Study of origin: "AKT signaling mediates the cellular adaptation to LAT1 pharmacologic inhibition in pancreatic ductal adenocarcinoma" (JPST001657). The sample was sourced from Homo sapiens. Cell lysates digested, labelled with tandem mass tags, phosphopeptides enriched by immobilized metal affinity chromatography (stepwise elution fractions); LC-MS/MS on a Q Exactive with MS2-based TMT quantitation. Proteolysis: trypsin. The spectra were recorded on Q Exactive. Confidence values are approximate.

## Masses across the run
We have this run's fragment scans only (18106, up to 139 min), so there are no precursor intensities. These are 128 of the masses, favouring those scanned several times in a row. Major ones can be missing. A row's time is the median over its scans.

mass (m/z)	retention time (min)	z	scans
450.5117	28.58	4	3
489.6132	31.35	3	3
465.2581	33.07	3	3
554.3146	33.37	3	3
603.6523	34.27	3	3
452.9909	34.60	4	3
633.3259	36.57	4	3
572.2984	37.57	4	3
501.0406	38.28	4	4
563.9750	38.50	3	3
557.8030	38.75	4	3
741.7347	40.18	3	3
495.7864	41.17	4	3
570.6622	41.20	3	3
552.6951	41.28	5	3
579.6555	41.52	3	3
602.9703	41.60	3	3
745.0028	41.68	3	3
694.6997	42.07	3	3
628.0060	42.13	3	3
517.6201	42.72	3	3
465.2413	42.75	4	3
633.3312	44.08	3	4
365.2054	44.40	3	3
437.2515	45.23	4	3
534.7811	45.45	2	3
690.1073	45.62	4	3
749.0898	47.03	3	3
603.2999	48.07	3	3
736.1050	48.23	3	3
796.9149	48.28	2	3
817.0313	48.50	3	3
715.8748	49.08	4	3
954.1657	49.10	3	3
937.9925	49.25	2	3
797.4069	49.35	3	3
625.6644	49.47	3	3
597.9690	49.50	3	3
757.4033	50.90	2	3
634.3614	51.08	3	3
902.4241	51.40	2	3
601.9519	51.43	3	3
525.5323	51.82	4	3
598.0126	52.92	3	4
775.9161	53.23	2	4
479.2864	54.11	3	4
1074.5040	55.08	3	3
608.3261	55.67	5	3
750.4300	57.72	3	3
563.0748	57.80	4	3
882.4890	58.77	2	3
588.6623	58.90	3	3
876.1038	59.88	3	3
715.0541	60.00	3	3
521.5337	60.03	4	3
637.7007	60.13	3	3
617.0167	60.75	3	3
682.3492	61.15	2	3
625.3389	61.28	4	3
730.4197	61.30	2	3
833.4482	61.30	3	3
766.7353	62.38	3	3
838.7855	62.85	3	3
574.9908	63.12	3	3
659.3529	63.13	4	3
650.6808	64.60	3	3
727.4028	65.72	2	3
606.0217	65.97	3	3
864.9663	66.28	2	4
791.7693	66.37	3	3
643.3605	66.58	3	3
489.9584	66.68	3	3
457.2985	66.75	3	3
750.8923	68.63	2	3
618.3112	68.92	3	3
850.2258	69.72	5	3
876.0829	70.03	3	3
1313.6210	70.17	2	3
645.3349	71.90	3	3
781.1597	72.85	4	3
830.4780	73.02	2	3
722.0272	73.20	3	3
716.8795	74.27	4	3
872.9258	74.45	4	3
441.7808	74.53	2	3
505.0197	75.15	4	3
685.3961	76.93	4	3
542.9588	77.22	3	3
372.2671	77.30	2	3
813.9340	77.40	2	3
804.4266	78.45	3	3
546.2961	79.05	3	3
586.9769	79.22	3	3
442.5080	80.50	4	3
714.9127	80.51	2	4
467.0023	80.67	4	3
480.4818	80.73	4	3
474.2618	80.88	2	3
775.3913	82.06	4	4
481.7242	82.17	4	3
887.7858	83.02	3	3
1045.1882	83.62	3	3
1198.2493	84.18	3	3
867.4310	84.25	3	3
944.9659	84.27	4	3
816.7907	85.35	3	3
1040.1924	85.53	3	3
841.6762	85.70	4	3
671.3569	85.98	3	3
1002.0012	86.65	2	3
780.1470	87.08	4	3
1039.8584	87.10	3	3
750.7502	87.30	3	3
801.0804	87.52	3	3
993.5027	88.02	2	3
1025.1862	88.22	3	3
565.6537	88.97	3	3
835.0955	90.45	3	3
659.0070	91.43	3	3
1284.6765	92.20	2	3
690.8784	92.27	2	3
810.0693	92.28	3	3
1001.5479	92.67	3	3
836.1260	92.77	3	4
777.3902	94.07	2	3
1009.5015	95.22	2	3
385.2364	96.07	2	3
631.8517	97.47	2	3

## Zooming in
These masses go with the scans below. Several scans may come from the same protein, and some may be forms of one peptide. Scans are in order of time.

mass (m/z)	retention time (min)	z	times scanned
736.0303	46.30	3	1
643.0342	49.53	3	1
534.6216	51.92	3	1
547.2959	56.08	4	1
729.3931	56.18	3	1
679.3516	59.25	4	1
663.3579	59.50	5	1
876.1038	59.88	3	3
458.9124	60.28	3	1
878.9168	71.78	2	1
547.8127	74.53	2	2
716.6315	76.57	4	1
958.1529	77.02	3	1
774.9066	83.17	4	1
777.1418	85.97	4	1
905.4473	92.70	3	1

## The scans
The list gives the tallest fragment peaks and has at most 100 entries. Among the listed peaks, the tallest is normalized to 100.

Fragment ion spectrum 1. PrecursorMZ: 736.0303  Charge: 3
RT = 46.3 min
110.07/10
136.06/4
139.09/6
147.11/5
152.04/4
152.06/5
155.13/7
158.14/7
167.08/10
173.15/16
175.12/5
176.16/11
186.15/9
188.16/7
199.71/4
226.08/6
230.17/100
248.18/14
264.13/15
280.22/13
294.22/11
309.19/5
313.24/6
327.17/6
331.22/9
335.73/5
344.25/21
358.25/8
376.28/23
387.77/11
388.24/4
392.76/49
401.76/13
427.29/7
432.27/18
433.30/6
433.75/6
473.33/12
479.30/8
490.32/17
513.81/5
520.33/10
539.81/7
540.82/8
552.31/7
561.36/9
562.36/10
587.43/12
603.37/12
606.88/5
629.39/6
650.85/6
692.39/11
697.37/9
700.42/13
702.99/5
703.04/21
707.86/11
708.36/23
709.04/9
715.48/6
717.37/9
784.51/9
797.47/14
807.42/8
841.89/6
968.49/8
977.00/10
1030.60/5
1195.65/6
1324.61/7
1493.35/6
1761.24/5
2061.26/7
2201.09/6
Peak identities: {"230.17": "cleaved tag", "294.22": "b1^2+", "358.25": "b2^2+", "376.28": "y1", "392.76": "b3-H3PO4^2+", "490.32": "y2", "561.36": "y3", "562.36": "y3 iso1", "587.43": "b1", "692.39": "y4", "707.86": "b10-H3PO4^2+", "708.36": "b10-H3PO4^2+ iso1", "715.48": "b2", "784.51": "b3-H3PO4", "807.42": "y5"}
Sequence: [+229.1629]-K[+229.1629]QS[+79.9663]PGSGGC[+57.0215]DMANK[+229.1629] selected as M+2
Confidence: 80%
Close rivals: [+229.1629]-K[+229.1629]QSPGS[+79.9663]GGC[+57.0215]DMANK[+229.1629] selected as M+2 (15%)
Positional isomers that this scan does not fully resolve.
From: KATNB1-like protein 1 (KATNBL1, Q9H079)

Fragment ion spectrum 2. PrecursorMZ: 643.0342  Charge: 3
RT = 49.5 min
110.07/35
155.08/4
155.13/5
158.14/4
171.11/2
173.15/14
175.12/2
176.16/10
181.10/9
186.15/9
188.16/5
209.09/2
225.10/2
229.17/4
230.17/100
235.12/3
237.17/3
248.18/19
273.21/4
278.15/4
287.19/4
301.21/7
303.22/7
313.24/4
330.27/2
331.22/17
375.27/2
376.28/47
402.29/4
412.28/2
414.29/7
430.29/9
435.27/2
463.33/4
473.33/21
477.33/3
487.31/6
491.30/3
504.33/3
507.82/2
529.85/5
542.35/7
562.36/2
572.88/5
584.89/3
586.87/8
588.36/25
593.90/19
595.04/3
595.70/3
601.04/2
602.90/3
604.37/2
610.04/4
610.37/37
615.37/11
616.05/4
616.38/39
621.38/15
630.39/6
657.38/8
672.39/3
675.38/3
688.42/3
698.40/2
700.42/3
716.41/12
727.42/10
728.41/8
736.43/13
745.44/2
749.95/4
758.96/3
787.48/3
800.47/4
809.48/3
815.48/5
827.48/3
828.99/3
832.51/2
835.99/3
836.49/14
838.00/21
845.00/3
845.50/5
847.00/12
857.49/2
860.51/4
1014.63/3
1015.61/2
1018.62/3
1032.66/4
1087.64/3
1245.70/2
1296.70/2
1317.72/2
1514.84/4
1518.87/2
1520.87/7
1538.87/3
Peak identities: {"230.17": "cleaved tag", "303.22": "a1", "331.22": "b1", "376.28": "y1", "402.29": "a2", "412.28": "b2-H2O", "430.29": "b2", "487.31": "b3", "491.30": "y2", "507.82": "y5-H3PO4^2+", "586.87": "b7^2+", "588.36": "y3", "610.37": "p-H3PO4^3+", "615.37": "b4", "621.38": "b8-H3PO4^2+", "657.38": "y4-H3PO4", "688.42": "a5", "698.40": "b5-H2O", "700.42": "y9-H3PO4^2+", "716.41": "b5", "727.42": "b10-H3PO4^2+", "749.95": "y10-H3PO4^2+", "815.48": "b6", "1014.63": "y5-H3PO4"}
Sequence: [+229.1629]-TVGQTVK[+229.1629]S[+79.9663]PDK[+229.1629]
Confidence: 99%
From: KATNB1-like protein 1 (KATNBL1, Q9H079)

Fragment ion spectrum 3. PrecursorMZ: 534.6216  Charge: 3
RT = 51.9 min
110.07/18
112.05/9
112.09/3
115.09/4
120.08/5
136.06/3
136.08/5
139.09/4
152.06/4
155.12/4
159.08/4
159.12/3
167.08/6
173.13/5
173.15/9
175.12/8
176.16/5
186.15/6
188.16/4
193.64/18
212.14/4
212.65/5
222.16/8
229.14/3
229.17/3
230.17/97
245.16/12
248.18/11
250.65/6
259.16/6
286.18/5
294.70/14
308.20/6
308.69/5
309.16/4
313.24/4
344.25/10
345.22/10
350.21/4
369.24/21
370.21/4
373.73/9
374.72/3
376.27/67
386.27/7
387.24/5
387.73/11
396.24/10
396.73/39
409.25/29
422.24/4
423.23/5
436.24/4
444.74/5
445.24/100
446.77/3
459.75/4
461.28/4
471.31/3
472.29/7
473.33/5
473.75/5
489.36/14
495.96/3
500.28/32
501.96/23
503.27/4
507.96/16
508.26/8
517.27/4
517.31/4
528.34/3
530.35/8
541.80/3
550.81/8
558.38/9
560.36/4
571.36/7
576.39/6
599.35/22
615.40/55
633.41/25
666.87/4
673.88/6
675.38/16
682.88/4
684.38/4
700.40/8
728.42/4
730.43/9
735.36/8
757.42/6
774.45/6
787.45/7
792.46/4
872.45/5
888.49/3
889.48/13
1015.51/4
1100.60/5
Peak identities: {"112.09": "immonium R-NH3", "159.08": "internal-TG", "193.64": "b1^2+", "230.17": "cleaved tag", "250.65": "b2-NH3^2+", "259.16": "b2^2+", "308.20": "y4-H3PO4^2+", "308.69": "b3^2+", "350.21": "b4-H2O^2+", "376.27": "y1", "386.27": "b1", "387.73": "b5^2+", "436.24": "b6-H2O^2+", "445.24": "b6^2+", "473.75": "b7^2+", "489.36": "y2", "500.28": "b2-NH3", "501.96": "p-H3PO4^3+", "508.26": "b8-H3PO4^2+", "517.31": "b2", "558.38": "y3-H3PO4", "599.35": "b3-NH3", "615.40": "y4-H3PO4", "700.40": "b4-NH3", "730.43": "y5-H3PO4", "757.42": "b5-NH3", "774.45": "b5", "787.45": "y6-H3PO4", "872.45": "b6-NH3", "888.49": "y7-H3PO4", "889.48": "b6", "1015.51": "b8-H3PO4"}
Sequence: [+229.1629]-RMVTGN[+0.9840]GS[+79.9663]LK[+229.1629]
Confidence: 90%
From: DNA mismatch repair protein Msh6 (MSH6, P52701)

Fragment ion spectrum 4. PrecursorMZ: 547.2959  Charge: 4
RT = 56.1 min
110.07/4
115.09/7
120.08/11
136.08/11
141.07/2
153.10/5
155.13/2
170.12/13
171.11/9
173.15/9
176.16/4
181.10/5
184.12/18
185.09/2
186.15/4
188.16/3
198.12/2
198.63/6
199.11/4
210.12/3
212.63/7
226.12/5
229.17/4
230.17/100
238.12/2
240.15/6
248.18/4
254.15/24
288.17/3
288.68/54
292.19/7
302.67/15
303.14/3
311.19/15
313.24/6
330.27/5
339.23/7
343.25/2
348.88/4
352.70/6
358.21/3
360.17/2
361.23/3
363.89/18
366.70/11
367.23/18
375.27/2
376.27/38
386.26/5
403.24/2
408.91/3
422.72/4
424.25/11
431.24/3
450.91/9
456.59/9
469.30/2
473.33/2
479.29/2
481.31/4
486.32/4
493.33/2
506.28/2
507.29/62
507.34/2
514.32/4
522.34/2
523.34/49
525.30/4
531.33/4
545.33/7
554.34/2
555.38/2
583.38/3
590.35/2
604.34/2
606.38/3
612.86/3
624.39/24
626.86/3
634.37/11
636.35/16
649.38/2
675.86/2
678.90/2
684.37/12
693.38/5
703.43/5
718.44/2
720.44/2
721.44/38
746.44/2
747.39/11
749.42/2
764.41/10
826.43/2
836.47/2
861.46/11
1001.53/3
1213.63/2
Peak identities: {"110.07": "immonium H", "120.08": "immonium F", "136.08": "immonium Y", "171.11": "internal-PT-CO", "181.10": "internal-PT-H2O", "184.12": "b1^2+", "198.12": "internal-PQ-CO", "199.11": "internal-PT", "212.63": "b2^2+", "226.12": "internal-PQ", "230.17": "cleaved tag", "254.15": "b3-H3PO4^2+", "302.67": "b4-H3PO4^2+", "303.14": "b3^2+", "339.23": "a1", "361.23": "y4^2+", "366.70": "b5-H3PO4^2+", "367.23": "b1", "376.27": "y1", "424.25": "b2", "486.32": "internal-QK[+229.1629]", "507.29": "b3-H3PO4", "523.34": "y2", "545.33": "b6-H3PO4^2+", "583.38": "internal-PQK[+229.1629]", "604.34": "b4-H3PO4", "606.38": "y3-H2O", "624.39": "y3", "626.86": "b7-H3PO4^2+", "636.35": "internal-K[+229.1629]YD", "649.38": "internal-QK[+229.1629]Y", "675.86": "b7^2+", "678.90": "y7^2+", "684.37": "b8-H3PO4^2+", "703.43": "y4-H2O", "721.44": "y4", "746.44": "internal-PQK[+229.1629]Y", "764.41": "internal-QK[+229.1629]YD", "836.47": "y5", "861.46": "internal-PQK[+229.1629]YD"}
Sequence: [+229.1629]-HGT[+79.9663]PQK[+229.1629]YDPTFK[+229.1629]
Confidence: 99%
From: Choline transporter-like protein 2 (SLC44A2, Q8IWA5)

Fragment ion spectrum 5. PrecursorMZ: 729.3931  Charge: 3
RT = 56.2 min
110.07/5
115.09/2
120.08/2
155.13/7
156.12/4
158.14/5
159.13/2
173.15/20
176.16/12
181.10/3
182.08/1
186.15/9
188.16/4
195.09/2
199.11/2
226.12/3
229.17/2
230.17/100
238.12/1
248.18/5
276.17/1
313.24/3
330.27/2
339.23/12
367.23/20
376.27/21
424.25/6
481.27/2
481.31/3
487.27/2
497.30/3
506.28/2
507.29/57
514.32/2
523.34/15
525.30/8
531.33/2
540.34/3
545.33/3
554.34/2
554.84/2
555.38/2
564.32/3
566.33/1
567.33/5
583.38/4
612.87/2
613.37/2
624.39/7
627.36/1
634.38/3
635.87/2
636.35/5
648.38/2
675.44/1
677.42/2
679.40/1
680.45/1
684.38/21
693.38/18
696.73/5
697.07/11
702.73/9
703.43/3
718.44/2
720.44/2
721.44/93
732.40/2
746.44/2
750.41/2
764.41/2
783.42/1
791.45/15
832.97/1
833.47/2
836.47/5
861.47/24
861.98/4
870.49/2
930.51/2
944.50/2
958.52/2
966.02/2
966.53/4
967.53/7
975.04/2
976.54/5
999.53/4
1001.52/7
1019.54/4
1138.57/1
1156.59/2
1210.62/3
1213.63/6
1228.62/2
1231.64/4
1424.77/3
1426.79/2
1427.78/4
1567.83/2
Same neutral mass as scan 4, in a different charge state and at about the same time. The peaks in common include scan 4's b1, b2, y1, y2, y3, y4 and y5.
Peak identities: {"110.07": "immonium H", "120.08": "immonium F", "181.10": "internal-PT-H2O", "199.11": "internal-PT", "226.12": "internal-PQ", "230.17": "cleaved tag", "339.23": "a1", "367.23": "b1", "376.27": "y1", "424.25": "b2", "507.29": "b3-H3PO4", "523.34": "y2", "545.33": "b6-H3PO4^2+", "583.38": "internal-PQK[+229.1629]", "624.39": "y3", "636.35": "internal-K[+229.1629]YD", "684.38": "b8-H3PO4^2+", "696.73": "p-H3PO4^3+", "697.07": "p-H3PO4^3+ iso1", "703.43": "y4-H2O", "721.44": "y4", "732.40": "b5-H3PO4", "746.44": "internal-PQK[+229.1629]Y", "764.41": "internal-QK[+229.1629]YD", "783.42": "b10-H3PO4^2+", "791.45": "y9^2+", "832.97": "y10-H3PO4^2+", "833.47": "y10-H3PO4^2+ iso1", "836.47": "y5", "861.47": "internal-PQK[+229.1629]YD", "958.52": "internal-PQK[+229.1629]YDP", "999.53": "y6"}
Sequence: [+229.1629]-HGT[+79.9663]PQK[+229.1629]YDPTFK[+229.1629]
Confidence: 99%
From: Choline transporter-like protein 2 (SLC44A2, Q8IWA5)

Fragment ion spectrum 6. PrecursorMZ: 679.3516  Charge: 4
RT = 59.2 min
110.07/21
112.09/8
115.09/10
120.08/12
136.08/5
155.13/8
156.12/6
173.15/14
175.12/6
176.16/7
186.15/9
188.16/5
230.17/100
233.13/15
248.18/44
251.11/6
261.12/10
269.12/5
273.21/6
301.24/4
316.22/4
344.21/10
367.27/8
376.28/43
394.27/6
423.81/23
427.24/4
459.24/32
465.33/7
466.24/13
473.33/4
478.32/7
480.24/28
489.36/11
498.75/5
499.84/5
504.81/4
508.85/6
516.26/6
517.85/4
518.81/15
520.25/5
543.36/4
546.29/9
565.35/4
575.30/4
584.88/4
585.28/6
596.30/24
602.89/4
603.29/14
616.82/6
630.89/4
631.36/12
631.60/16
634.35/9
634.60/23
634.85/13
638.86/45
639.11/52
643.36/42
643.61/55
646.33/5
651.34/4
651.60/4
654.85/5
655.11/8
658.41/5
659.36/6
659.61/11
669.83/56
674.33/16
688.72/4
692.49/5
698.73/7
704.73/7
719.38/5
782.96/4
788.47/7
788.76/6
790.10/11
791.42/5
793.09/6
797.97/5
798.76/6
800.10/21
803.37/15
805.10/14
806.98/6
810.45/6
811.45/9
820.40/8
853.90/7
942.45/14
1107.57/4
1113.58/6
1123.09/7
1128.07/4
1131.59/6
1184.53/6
Peak identities: {"112.09": "immonium R-NH3", "120.08": "immonium F", "136.08": "immonium Y", "230.17": "cleaved tag", "316.22": "a1", "344.21": "b1", "367.27": "y2^2+", "376.28": "y1", "423.81": "y3^2+", "459.24": "b2", "465.33": "y4-H3PO4^2+", "480.24": "b7^2+", "508.85": "y5-H3PO4^2+", "516.26": "b3", "520.25": "b8-NH3^2+", "575.30": "a4", "585.28": "b4-H2O", "603.29": "b4", "646.33": "a5", "654.85": "p-H3PO4^4+", "655.11": "p-H3PO4^4+ iso1", "674.33": "b5", "803.37": "b6", "942.45": "b7-NH3"}
Sequence: [+229.1629]-NDGSAERPYFM[+15.9949]SST[+79.9663]LK[+229.1629]K[+229.1629]
Confidence: 55%
Close rivals: [+229.1629]-NDGSAERPY[+79.9663]FM[+15.9949]SSTLK[+229.1629]K[+229.1629] (30%); [+229.1629]-NDGSAERPYFM[+15.9949]SS[+79.9663]TLK[+229.1629]K[+229.1629] (10%)
Positional isomers that this scan does not fully resolve.
From: Choline transporter-like protein 2 (SLC44A2, Q8IWA5)

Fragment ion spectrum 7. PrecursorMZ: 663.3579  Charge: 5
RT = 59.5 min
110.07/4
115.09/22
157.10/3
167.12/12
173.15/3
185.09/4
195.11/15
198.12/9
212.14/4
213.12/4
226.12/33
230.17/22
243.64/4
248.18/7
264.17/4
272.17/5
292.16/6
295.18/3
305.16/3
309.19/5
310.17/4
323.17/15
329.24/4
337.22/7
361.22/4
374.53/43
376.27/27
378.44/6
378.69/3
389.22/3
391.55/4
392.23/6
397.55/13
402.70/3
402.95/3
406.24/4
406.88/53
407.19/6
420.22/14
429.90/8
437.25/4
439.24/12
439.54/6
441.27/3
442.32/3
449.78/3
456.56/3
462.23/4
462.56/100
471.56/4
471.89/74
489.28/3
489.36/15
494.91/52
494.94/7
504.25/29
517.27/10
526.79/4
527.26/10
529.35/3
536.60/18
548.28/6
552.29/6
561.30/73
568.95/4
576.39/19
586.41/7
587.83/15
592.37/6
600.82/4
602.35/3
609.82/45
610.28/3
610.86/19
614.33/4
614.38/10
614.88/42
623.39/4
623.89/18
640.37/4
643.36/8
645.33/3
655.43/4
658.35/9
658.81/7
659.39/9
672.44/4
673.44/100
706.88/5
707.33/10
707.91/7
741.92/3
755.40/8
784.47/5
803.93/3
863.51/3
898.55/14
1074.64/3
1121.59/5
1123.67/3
Peak identities: {"110.07": "immonium H", "157.10": "internal-PS-CO", "167.12": "internal-PP-CO", "185.09": "internal-PS", "195.11": "internal-PP", "198.12": "internal-PQ-CO", "226.12": "internal-PQ", "230.17": "cleaved tag", "292.16": "internal-PPP", "323.17": "internal-PPQ", "329.24": "b1", "337.22": "y4^2+", "376.27": "y1", "389.22": "internal-PPPP", "407.19": "b8^3+", "420.22": "internal-PPPQ", "439.54": "b9^3+", "441.27": "y6-NH3^2+", "442.32": "b2", "449.78": "y6^2+", "471.89": "b10^3+", "489.36": "y2", "504.25": "b11^3+", "517.27": "internal-PPPPQ", "526.79": "b7^2+", "529.35": "b3", "536.60": "b12^3+", "548.28": "internal-PPQPQ", "561.30": "b8-H3PO4^2+", "568.95": "b13^3+", "576.39": "y3", "602.35": "y9-NH3^2+", "609.82": "b9-H3PO4^2+", "610.28": "b8^2+", "610.86": "y9^2+", "614.33": "internal-PPPPPQ", "645.33": "internal-PPPQPQ", "655.43": "y4-H2O", "658.35": "b10-H3PO4^2+", "658.81": "b9^2+", "659.39": "y10^2+", "673.44": "y4", "706.88": "b11-H3PO4^2+", "707.33": "b10^2+", "707.91": "y11^2+", "755.40": "b12-H3PO4^2+", "784.47": "y5-NH3", "803.93": "b13-H3PO4^2+", "898.55": "y6", "1121.59": "b8-H3PO4", "1123.67": "y8"}
Sequence: [+229.1629]-VISHDRDS[+79.9663]PPPPPPPPPPPQPQPSLK[+229.1629]
Confidence: 98%
From: Protein virilizer homolog (VIRMA, Q69YN4)

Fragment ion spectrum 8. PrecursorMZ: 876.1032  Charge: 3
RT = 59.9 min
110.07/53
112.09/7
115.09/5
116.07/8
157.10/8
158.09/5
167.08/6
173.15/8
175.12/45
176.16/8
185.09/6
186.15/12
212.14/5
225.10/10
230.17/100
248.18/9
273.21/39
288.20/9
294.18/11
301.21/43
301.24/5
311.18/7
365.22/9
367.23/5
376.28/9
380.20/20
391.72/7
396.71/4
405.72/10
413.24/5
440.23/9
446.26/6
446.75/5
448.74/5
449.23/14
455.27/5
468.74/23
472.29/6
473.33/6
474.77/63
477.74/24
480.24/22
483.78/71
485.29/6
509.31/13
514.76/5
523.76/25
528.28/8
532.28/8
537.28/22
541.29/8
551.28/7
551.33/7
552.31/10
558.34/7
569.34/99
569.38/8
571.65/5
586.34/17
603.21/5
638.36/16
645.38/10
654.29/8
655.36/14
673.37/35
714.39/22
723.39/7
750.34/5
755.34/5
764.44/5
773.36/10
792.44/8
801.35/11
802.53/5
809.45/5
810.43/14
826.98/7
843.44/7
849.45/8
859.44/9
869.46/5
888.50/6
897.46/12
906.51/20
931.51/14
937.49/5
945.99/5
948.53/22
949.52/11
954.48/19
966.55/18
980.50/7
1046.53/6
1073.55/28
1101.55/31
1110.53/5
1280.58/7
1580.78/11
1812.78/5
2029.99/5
Peak identities: {"110.07": "immonium H", "112.09": "immonium R-NH3", "157.10": "internal-PS-CO", "158.09": "y1-NH3", "167.08": "internal-PS-H2O", "175.12": "y1", "185.09": "internal-PS", "225.10": "internal-SH", "230.17": "cleaved tag", "273.21": "a1", "288.20": "y2", "294.18": "internal-PPV", "301.21": "b1", "311.18": "internal-GPR", "365.22": "internal-PPVA", "396.71": "b6-H2O^2+", "405.72": "b6^2+", "440.23": "b7-H2O^2+", "446.26": "y8-H3PO4^2+", "449.23": "b7^2+", "468.74": "b8-H2O^2+", "472.29": "y4", "474.77": "y9-H3PO4^2+", "477.74": "b8^2+", "480.24": "internal-PPVAN[+0.9840]", "485.29": "b3", "523.76": "y9^2+", "532.28": "y10-H3PO4^2+", "551.28": "b9^2+", "551.33": "y5-H2O", "552.31": "y5-NH3", "558.34": "a4", "569.34": "y5", "586.34": "b4", "638.36": "y6-H3PO4", "645.38": "a5", "655.36": "b5-H2O", "673.37": "b5", "714.39": "y14-H3PO4^2+", "810.43": "b6", "843.44": "p-H3PO4^3+", "869.46": "a7", "897.46": "b7", "945.99": "b17^2+", "948.53": "y9-H3PO4", "954.48": "b8", "980.50": "b18-H3PO4^2+", "1073.55": "a9", "1101.55": "b9", "1580.78": "b14"}
Sequence: [+229.1629]-APSTSHSGFPPVAN[+0.9840]GPRS[+79.9663]PPSLR
Confidence: 90%
From: Microtubule-associated protein 1S (MAP1S, Q66K74)

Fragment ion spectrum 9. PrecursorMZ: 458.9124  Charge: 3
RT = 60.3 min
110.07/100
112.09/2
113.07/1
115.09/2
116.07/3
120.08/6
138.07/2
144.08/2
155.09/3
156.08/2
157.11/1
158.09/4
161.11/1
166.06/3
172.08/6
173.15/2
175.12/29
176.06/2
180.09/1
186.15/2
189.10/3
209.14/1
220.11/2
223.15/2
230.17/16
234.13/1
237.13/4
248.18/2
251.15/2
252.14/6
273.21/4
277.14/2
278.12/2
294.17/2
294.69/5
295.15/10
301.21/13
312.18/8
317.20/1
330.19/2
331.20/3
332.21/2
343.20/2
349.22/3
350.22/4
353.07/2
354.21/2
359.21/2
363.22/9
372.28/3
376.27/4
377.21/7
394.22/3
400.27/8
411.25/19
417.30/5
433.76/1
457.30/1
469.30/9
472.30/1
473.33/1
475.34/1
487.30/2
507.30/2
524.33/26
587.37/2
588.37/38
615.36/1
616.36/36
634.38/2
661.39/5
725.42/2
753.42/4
Peak identities: {"110.07": "immonium H", "112.09": "immonium R-NH3", "120.08": "immonium F", "157.11": "y1-H2O", "158.09": "y1-NH3", "175.12": "y1", "209.14": "internal-VH-CO", "223.15": "internal-HL-CO", "230.17": "cleaved tag", "237.13": "internal-VH", "251.15": "internal-HL", "273.21": "a1", "294.17": "y2-H2O", "295.15": "y2-NH3", "301.21": "b1", "312.18": "y2", "331.20": "y5^2+", "350.22": "internal-HLV", "372.28": "a2", "377.21": "b5-H3PO4^2+", "394.22": "y3-NH3", "400.27": "b2", "411.25": "y3", "433.76": "b6-H3PO4^2+", "469.30": "b3-H3PO4", "507.30": "y4-NH3", "524.33": "y4", "616.36": "b4-H3PO4", "661.39": "y5", "753.42": "b5-H3PO4"}
Sequence: [+229.1629]-AVS[+79.9663]FHLVHR
Confidence: 99%
From: Protein LTV1 homolog (LTV1, Q96GA3)

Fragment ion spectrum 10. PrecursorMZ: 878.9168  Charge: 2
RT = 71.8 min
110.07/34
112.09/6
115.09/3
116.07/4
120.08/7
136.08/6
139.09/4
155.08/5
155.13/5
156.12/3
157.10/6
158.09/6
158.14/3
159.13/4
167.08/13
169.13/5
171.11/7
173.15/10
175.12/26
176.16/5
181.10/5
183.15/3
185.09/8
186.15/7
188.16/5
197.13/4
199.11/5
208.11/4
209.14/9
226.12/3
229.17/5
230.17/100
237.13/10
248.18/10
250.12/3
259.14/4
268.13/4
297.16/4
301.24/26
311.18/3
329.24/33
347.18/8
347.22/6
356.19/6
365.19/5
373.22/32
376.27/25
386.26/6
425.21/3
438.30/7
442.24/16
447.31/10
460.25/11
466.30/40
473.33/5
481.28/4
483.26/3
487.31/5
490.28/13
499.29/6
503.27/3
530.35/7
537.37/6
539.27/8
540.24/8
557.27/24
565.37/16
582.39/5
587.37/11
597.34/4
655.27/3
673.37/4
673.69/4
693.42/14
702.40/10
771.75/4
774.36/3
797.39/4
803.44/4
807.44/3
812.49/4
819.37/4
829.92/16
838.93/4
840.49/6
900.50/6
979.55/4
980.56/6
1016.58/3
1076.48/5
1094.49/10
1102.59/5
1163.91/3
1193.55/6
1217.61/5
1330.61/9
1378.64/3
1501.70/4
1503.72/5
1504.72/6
Peak identities: {"110.07": "immonium H", "112.09": "immonium R-NH3", "120.08": "immonium F", "158.09": "y1-NH3", "171.11": "internal-PT-CO", "175.12": "y1", "181.10": "internal-PT-H2O", "199.11": "internal-PT", "209.14": "internal-HV-CO", "230.17": "cleaved tag", "237.13": "internal-HV", "259.14": "y2-NH3", "301.24": "a1", "329.24": "b1", "356.19": "y3-NH3", "365.19": "internal-HVQ", "373.22": "y3", "438.30": "a2", "442.24": "y4-H3PO4", "466.30": "b2", "537.37": "a3", "557.27": "y5-H3PO4", "565.37": "b3", "693.42": "b4", "812.49": "a5", "829.92": "p-H3PO4^2+", "840.49": "b5", "1094.49": "y9-H3PO4", "1102.59": "b7", "1193.55": "y10-H3PO4", "1217.61": "b8", "1330.61": "y11-H3PO4"}
Sequence: [+229.1629]-VHVQFFDDS[+79.9663]PTR
Confidence: 99%
From: DNA mismatch repair protein Msh6 (MSH6, P52701)

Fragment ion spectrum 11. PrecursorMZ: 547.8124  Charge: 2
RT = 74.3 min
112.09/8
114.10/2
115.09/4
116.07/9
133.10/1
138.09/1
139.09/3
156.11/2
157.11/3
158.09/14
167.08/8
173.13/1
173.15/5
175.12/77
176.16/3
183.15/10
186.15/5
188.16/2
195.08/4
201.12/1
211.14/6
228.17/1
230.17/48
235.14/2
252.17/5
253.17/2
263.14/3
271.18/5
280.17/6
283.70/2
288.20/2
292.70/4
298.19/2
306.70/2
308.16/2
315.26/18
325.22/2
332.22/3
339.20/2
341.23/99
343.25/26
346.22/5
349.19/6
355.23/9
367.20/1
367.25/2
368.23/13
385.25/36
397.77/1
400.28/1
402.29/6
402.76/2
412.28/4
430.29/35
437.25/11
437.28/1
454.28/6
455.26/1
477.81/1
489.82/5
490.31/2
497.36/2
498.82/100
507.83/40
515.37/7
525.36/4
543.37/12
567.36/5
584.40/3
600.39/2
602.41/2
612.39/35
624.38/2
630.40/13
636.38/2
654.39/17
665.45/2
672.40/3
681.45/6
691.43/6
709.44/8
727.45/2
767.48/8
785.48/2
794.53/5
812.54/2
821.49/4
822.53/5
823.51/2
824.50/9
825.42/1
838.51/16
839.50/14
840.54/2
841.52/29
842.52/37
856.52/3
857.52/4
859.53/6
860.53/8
Peak identities: {"112.09": "immonium R-NH3", "157.11": "y1-H2O", "158.09": "y1-NH3", "173.13": "internal-SL-CO", "175.12": "y1", "183.15": "internal-PL-CO", "201.12": "internal-SL", "211.14": "internal-PL", "230.17": "cleaved tag", "271.18": "y2-NH3", "288.20": "y2", "315.26": "a1", "343.25": "b1", "367.25": "y3-H2O", "368.23": "y3-NH3", "385.25": "y3", "402.29": "a2", "412.28": "b2-H2O", "430.29": "b2", "454.28": "y4-H3PO4", "498.82": "p-H3PO4^2+", "515.37": "a3", "525.36": "b3-H2O", "543.37": "b3", "567.36": "y5-H3PO4", "612.39": "b4-H3PO4", "654.39": "y6-H3PO4", "709.44": "b5-H3PO4", "822.53": "b6-H3PO4"}
Sequence: [+229.1629]-LSLS[+79.9663]PLR
Confidence: 99%
From: Microtubule-associated protein 1S (MAP1S, Q66K74)

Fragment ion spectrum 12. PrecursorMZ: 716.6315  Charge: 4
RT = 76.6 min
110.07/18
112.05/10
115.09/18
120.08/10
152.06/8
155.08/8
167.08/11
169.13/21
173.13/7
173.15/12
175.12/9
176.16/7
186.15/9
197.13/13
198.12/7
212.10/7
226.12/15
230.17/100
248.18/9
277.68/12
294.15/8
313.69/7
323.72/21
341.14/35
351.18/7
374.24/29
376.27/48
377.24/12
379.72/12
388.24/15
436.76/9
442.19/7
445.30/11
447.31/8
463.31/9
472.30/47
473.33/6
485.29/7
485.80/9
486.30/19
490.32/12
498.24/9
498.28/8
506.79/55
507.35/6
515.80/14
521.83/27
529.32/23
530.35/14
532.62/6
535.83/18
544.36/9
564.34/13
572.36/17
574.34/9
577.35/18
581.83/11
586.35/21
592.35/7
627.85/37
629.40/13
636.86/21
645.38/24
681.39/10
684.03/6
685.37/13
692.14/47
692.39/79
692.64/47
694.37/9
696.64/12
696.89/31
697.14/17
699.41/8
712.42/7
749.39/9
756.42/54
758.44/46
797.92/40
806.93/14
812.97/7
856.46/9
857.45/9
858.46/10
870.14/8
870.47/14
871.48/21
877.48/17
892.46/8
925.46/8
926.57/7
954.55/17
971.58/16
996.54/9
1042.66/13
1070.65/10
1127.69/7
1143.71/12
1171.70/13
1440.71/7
Peak identities: {"120.08": "immonium F", "212.10": "internal-GPG", "230.17": "cleaved tag", "323.72": "b3^2+", "341.14": "internal-PQD", "376.27": "y1", "377.24": "b1", "379.72": "b4-NH3^2+", "388.24": "b4^2+", "436.76": "b5^2+", "442.19": "internal-TPQD", "445.30": "y2-H3PO4", "486.30": "b6^2+", "490.32": "b2", "506.79": "y8-H3PO4^2+", "535.83": "b7^2+", "574.34": "y3-H3PO4", "577.35": "b8-H2O^2+", "586.35": "b8^2+", "627.85": "y10-H3PO4^2+", "629.40": "b3-NH3", "645.38": "y4-H3PO4", "685.37": "y11-H3PO4^2+", "692.14": "p-H3PO4^4+", "692.39": "p-H3PO4^4+ iso1", "692.64": "p-H3PO4^4+ iso2", "749.39": "y12-H3PO4^2+", "756.42": "b11^2+", "758.44": "b4-NH3", "797.92": "y13-H3PO4^2+", "812.97": "b12^2+", "877.48": "b13^2+", "954.55": "b6-NH3", "971.58": "b6", "1042.66": "a7", "1070.65": "b7", "1143.71": "a8", "1171.70": "b8"}
Sequence: [+229.1629]-FLREPVVTPQDLEGPGRAES[+79.9663]K[+229.1629]
Confidence: 99%
From: Microtubule-associated protein 1S (MAP1S, Q66K74)

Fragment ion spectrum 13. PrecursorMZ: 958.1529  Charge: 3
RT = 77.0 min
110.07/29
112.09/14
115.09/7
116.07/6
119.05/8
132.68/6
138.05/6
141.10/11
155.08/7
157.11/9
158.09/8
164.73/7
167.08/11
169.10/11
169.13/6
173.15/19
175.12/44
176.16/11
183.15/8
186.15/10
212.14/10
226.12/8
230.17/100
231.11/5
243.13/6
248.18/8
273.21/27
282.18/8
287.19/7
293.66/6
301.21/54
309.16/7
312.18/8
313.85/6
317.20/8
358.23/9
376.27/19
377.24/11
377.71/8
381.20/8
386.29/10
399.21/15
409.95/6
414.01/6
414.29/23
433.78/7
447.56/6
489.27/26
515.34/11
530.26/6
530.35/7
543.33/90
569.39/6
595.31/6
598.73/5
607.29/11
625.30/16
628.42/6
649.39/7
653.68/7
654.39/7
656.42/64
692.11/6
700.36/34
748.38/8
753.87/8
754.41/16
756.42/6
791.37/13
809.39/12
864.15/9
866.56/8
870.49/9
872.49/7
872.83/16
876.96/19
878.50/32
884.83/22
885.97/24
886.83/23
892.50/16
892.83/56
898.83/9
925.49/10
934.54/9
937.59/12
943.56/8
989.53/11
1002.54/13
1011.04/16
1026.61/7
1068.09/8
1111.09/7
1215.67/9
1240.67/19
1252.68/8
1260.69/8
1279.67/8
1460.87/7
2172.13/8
Peak identities: {"110.07": "immonium H", "112.09": "immonium R-NH3", "157.11": "y1-H2O", "158.09": "y1-NH3", "175.12": "y1", "230.17": "cleaved tag", "273.21": "a1", "282.18": "internal-PLA", "301.21": "b1", "312.18": "y2", "381.20": "y3-H2O", "386.29": "a2", "399.21": "y3", "414.29": "b2", "515.34": "a3", "543.33": "b3", "607.29": "y5-H2O", "625.30": "y5", "628.42": "a4", "656.42": "b4", "791.37": "y7-H2O", "809.39": "y7", "866.56": "b6", "937.59": "b7"}
Sequence: [+229.1629]-ALELPLAAS[+79.9663]SIPRPRT[+79.9663]PSPESHR selected as M+1
Confidence: 35%
Close rivals: [+229.1629]-ALELPLAASS[+79.9663]IPRPRT[+79.9663]PSPESHR selected as M+1 (35%); [+229.1629]-ALELPLAAS[+79.9663]SIPRPRTPS[+79.9663]PESHR selected as M+1 (10%); [+229.1629]-ALELPLAASSIPRPRT[+79.9663]PS[+79.9663]PESHR selected as M+1 (10%)
Positional isomers that this scan does not fully resolve.
From: Microtubule-associated protein 1S (MAP1S, Q66K74)

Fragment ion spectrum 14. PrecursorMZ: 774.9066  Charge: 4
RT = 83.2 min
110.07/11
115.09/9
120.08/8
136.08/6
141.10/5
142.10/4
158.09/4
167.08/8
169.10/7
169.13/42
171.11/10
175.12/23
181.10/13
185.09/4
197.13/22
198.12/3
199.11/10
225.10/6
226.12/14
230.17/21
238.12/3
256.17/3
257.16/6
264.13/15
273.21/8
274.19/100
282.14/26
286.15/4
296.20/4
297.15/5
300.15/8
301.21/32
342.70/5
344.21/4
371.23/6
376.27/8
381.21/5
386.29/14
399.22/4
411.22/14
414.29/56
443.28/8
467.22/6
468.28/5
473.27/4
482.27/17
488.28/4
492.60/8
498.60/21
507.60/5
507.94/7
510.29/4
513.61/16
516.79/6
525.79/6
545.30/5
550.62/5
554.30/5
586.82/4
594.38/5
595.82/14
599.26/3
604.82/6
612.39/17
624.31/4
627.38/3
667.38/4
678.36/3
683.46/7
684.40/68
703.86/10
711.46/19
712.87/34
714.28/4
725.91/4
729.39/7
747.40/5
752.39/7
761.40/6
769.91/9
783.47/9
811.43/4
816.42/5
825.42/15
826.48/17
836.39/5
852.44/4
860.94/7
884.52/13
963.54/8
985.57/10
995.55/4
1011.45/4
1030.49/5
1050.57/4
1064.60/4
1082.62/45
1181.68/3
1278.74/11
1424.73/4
Peak identities: {"110.07": "immonium H", "120.08": "immonium F", "141.10": "internal-AP-CO", "158.09": "y1-NH3", "167.08": "internal-SP-H2O", "169.10": "internal-AP", "169.13": "internal-PV-CO", "171.11": "internal-PT-CO", "175.12": "y1", "181.10": "internal-PT-H2O", "185.09": "internal-SP", "197.13": "internal-PV", "198.12": "internal-PQ-CO", "199.11": "internal-PT", "226.12": "internal-PQ", "230.17": "cleaved tag", "256.17": "y2-H2O", "257.16": "y2-NH3", "273.21": "a1", "274.19": "y2", "282.14": "internal-PTT-H2O", "296.20": "internal-VPV", "297.15": "internal-PQA", "300.15": "internal-PTT", "301.21": "b1", "342.70": "y6^2+", "386.29": "a2", "399.22": "internal-VPTT", "411.22": "internal-PVVD", "414.29": "b2", "473.27": "b7-H2O^2+", "482.27": "b7^2+", "488.28": "y4", "510.29": "internal-PVVDV", "516.79": "b8-H3PO4^2+", "545.30": "b9-H3PO4^2+", "594.38": "b4-H2O", "595.82": "b10-H3PO4^2+", "612.39": "b4", "667.38": "y6-NH3", "683.46": "a5", "684.40": "y6", "711.46": "b5", "712.87": "b12-H3PO4^2+", "761.40": "b13-H3PO4^2+", "783.47": "y7", "825.42": "b14-H3PO4^2+", "826.48": "b6", "860.94": "b15-H3PO4^2+", "884.52": "y8", "963.54": "b7", "985.57": "y9", "1064.60": "y10-H2O", "1082.62": "y10", "1181.68": "y11", "1278.74": "y12", "1424.73": "b12-H3PO4"}
Sequence: [+229.1629]-AIPTVN[+0.9840]HS[+79.9663]GTFSPQAPVPTTVPVVDVR
Confidence: 90%
From: Serine/threonine-protein kinase N2 (PKN2, Q16513)

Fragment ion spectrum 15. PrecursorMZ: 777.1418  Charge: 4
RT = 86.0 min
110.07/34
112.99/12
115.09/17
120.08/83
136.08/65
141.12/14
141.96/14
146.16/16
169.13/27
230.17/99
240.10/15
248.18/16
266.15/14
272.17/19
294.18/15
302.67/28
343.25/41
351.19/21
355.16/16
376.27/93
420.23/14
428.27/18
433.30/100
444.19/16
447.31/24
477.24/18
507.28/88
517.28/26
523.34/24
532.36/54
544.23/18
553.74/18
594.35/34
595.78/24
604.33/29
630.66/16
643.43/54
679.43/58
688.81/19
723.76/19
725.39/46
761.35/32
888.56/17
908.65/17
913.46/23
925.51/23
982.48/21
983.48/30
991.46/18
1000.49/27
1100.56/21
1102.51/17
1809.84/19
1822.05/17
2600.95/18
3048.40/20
Peak identities: {"120.08": "immonium F", "136.08": "immonium Y", "230.17": "cleaved tag", "376.27": "y1", "433.30": "y2", "507.28": "b3", "532.36": "y3", "604.33": "b4", "679.43": "y4", "913.46": "b7", "982.48": "b8-H2O", "983.48": "b8-H2O iso1", "1000.49": "b8"}
Sequence: [+229.1629]-YGGPPPDSVY[+79.9663]SGQQPSVGTEIFVGK[+229.1629] selected as M+1
Confidence: 25%
Close rivals: [+229.1629]-YGGPPPDSVYSGQQPS[+79.9663]VGTEIFVGK[+229.1629] selected as M+1 (25%); [+229.1629]-YGGPPPDSVYS[+79.9663]GQQPSVGTEIFVGK[+229.1629] selected as M+1 (20%); [+229.1629]-YGGPPPDSVYSGQQPSVGT[+79.9663]EIFVGK[+229.1629] selected as M+1 (15%)
Positional isomers that this scan does not fully resolve.
From: Heterogeneous nuclear ribonucleoprotein Q (SYNCRIP, O60506)

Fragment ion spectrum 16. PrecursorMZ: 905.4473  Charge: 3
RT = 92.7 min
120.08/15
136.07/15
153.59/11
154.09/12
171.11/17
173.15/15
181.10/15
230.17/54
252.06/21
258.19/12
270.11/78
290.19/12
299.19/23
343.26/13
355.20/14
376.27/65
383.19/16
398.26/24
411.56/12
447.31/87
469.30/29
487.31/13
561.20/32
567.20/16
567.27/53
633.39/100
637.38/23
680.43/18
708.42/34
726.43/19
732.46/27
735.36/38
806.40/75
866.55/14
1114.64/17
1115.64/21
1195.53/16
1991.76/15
Peak identities: {"120.08": "immonium F", "171.11": "internal-VA", "230.17": "cleaved tag", "270.11": "internal-PGD", "376.27": "y1", "383.19": "internal-PGDL", "398.26": "b2-H3PO4", "447.31": "y2", "469.30": "b3-H3PO4", "561.20": "internal-PTSC[+57.0215]D", "567.27": "b3", "633.39": "y3", "637.38": "b5-H3PO4", "708.42": "b6-H3PO4", "732.46": "y4", "735.36": "b5", "806.40": "b6", "1114.64": "y8", "1115.64": "y8 iso1"}
Sequence: [+229.1629]-S[+79.9663]VAPAAPTSC[+57.0215]DFSPGDLVWAK[+229.1629]
Confidence: 90%
From: DNA mismatch repair protein Msh6 (MSH6, P52701)

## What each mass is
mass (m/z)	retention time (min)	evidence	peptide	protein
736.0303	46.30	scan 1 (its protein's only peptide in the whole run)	[+229.1629]-K[+229.1629]QS[+79.9663]PGSGGC[+57.0215]DMANK[+229.1629] selected as M+2 (site uncertain)	KATNBL1 (rests on one peptide)
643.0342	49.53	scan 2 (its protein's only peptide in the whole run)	[+229.1629]-TVGQTVK[+229.1629]S[+79.9663]PDK[+229.1629]	KATNBL1 (rests on one peptide)
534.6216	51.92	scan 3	[+229.1629]-RMVTGN[+0.9840]GS[+79.9663]LK[+229.1629]	MSH6
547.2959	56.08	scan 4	[+229.1629]-HGT[+79.9663]PQK[+229.1629]YDPTFK[+229.1629]	SLC44A2
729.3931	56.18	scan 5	[+229.1629]-HGT[+79.9663]PQK[+229.1629]YDPTFK[+229.1629]	SLC44A2
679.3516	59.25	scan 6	[+229.1629]-NDGSAERPYFM[+15.9949]SST[+79.9663]LK[+229.1629]K[+229.1629] (site uncertain)	SLC44A2
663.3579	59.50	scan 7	[+229.1629]-VISHDRDS[+79.9663]PPPPPPPPPPPQPQPSLK[+229.1629]	VIRMA
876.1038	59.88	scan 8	[+229.1629]-APSTSHSGFPPVAN[+0.9840]GPRS[+79.9663]PPSLR	MAP1S
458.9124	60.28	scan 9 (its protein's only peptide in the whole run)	[+229.1629]-AVS[+79.9663]FHLVHR	LTV1 (rests on one peptide)
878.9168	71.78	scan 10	[+229.1629]-VHVQFFDDS[+79.9663]PTR	MSH6
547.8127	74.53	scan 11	[+229.1629]-LSLS[+79.9663]PLR	MAP1S
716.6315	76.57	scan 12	[+229.1629]-FLREPVVTPQDLEGPGRAES[+79.9663]K[+229.1629]	MAP1S
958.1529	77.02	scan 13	[+229.1629]-ALELPLAAS[+79.9663]SIPRPRT[+79.9663]PSPESHR selected as M+1 (site uncertain)	MAP1S
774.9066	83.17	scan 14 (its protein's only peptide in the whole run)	[+229.1629]-AIPTVN[+0.9840]HS[+79.9663]GTFSPQAPVPTTVPVVDVR	PKN2 (rests on one peptide)
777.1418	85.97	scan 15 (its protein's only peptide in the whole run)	[+229.1629]-YGGPPPDSVY[+79.9663]SGQQPSVGTEIFVGK[+229.1629] selected as M+1 (site uncertain)	SYNCRIP (rests on one peptide)
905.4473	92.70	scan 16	[+229.1629]-S[+79.9663]VAPAAPTSC[+57.0215]DFSPGDLVWAK[+229.1629]	MSH6

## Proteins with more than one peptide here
- Scans 1 and 2: 2 peptides of KATNB1-like protein 1 (KATNBL1, Q9H079). These scans cover residues 54-64 and 87-100 of its 304 residues.
- Scans 3, 10 and 16: 3 peptides of DNA mismatch repair protein Msh6 (MSH6, P52701). These scans cover residues 79-99, 129-140 and 302-311 of its 1360 residues.
- Scans 4, 5 and 6: 2 peptides of Choline transporter-like protein 2 (SLC44A2, Q8IWA5). These scans cover residues 12-23 and 678-694 of its 706 residues.
- Scans 8, 11, 12 and 13: 4 peptides of Microtubule-associated protein 1S (MAP1S, Q66K74). These scans cover residues 453-473, 565-587, 623-645 and 654-660 of its 1059 residues.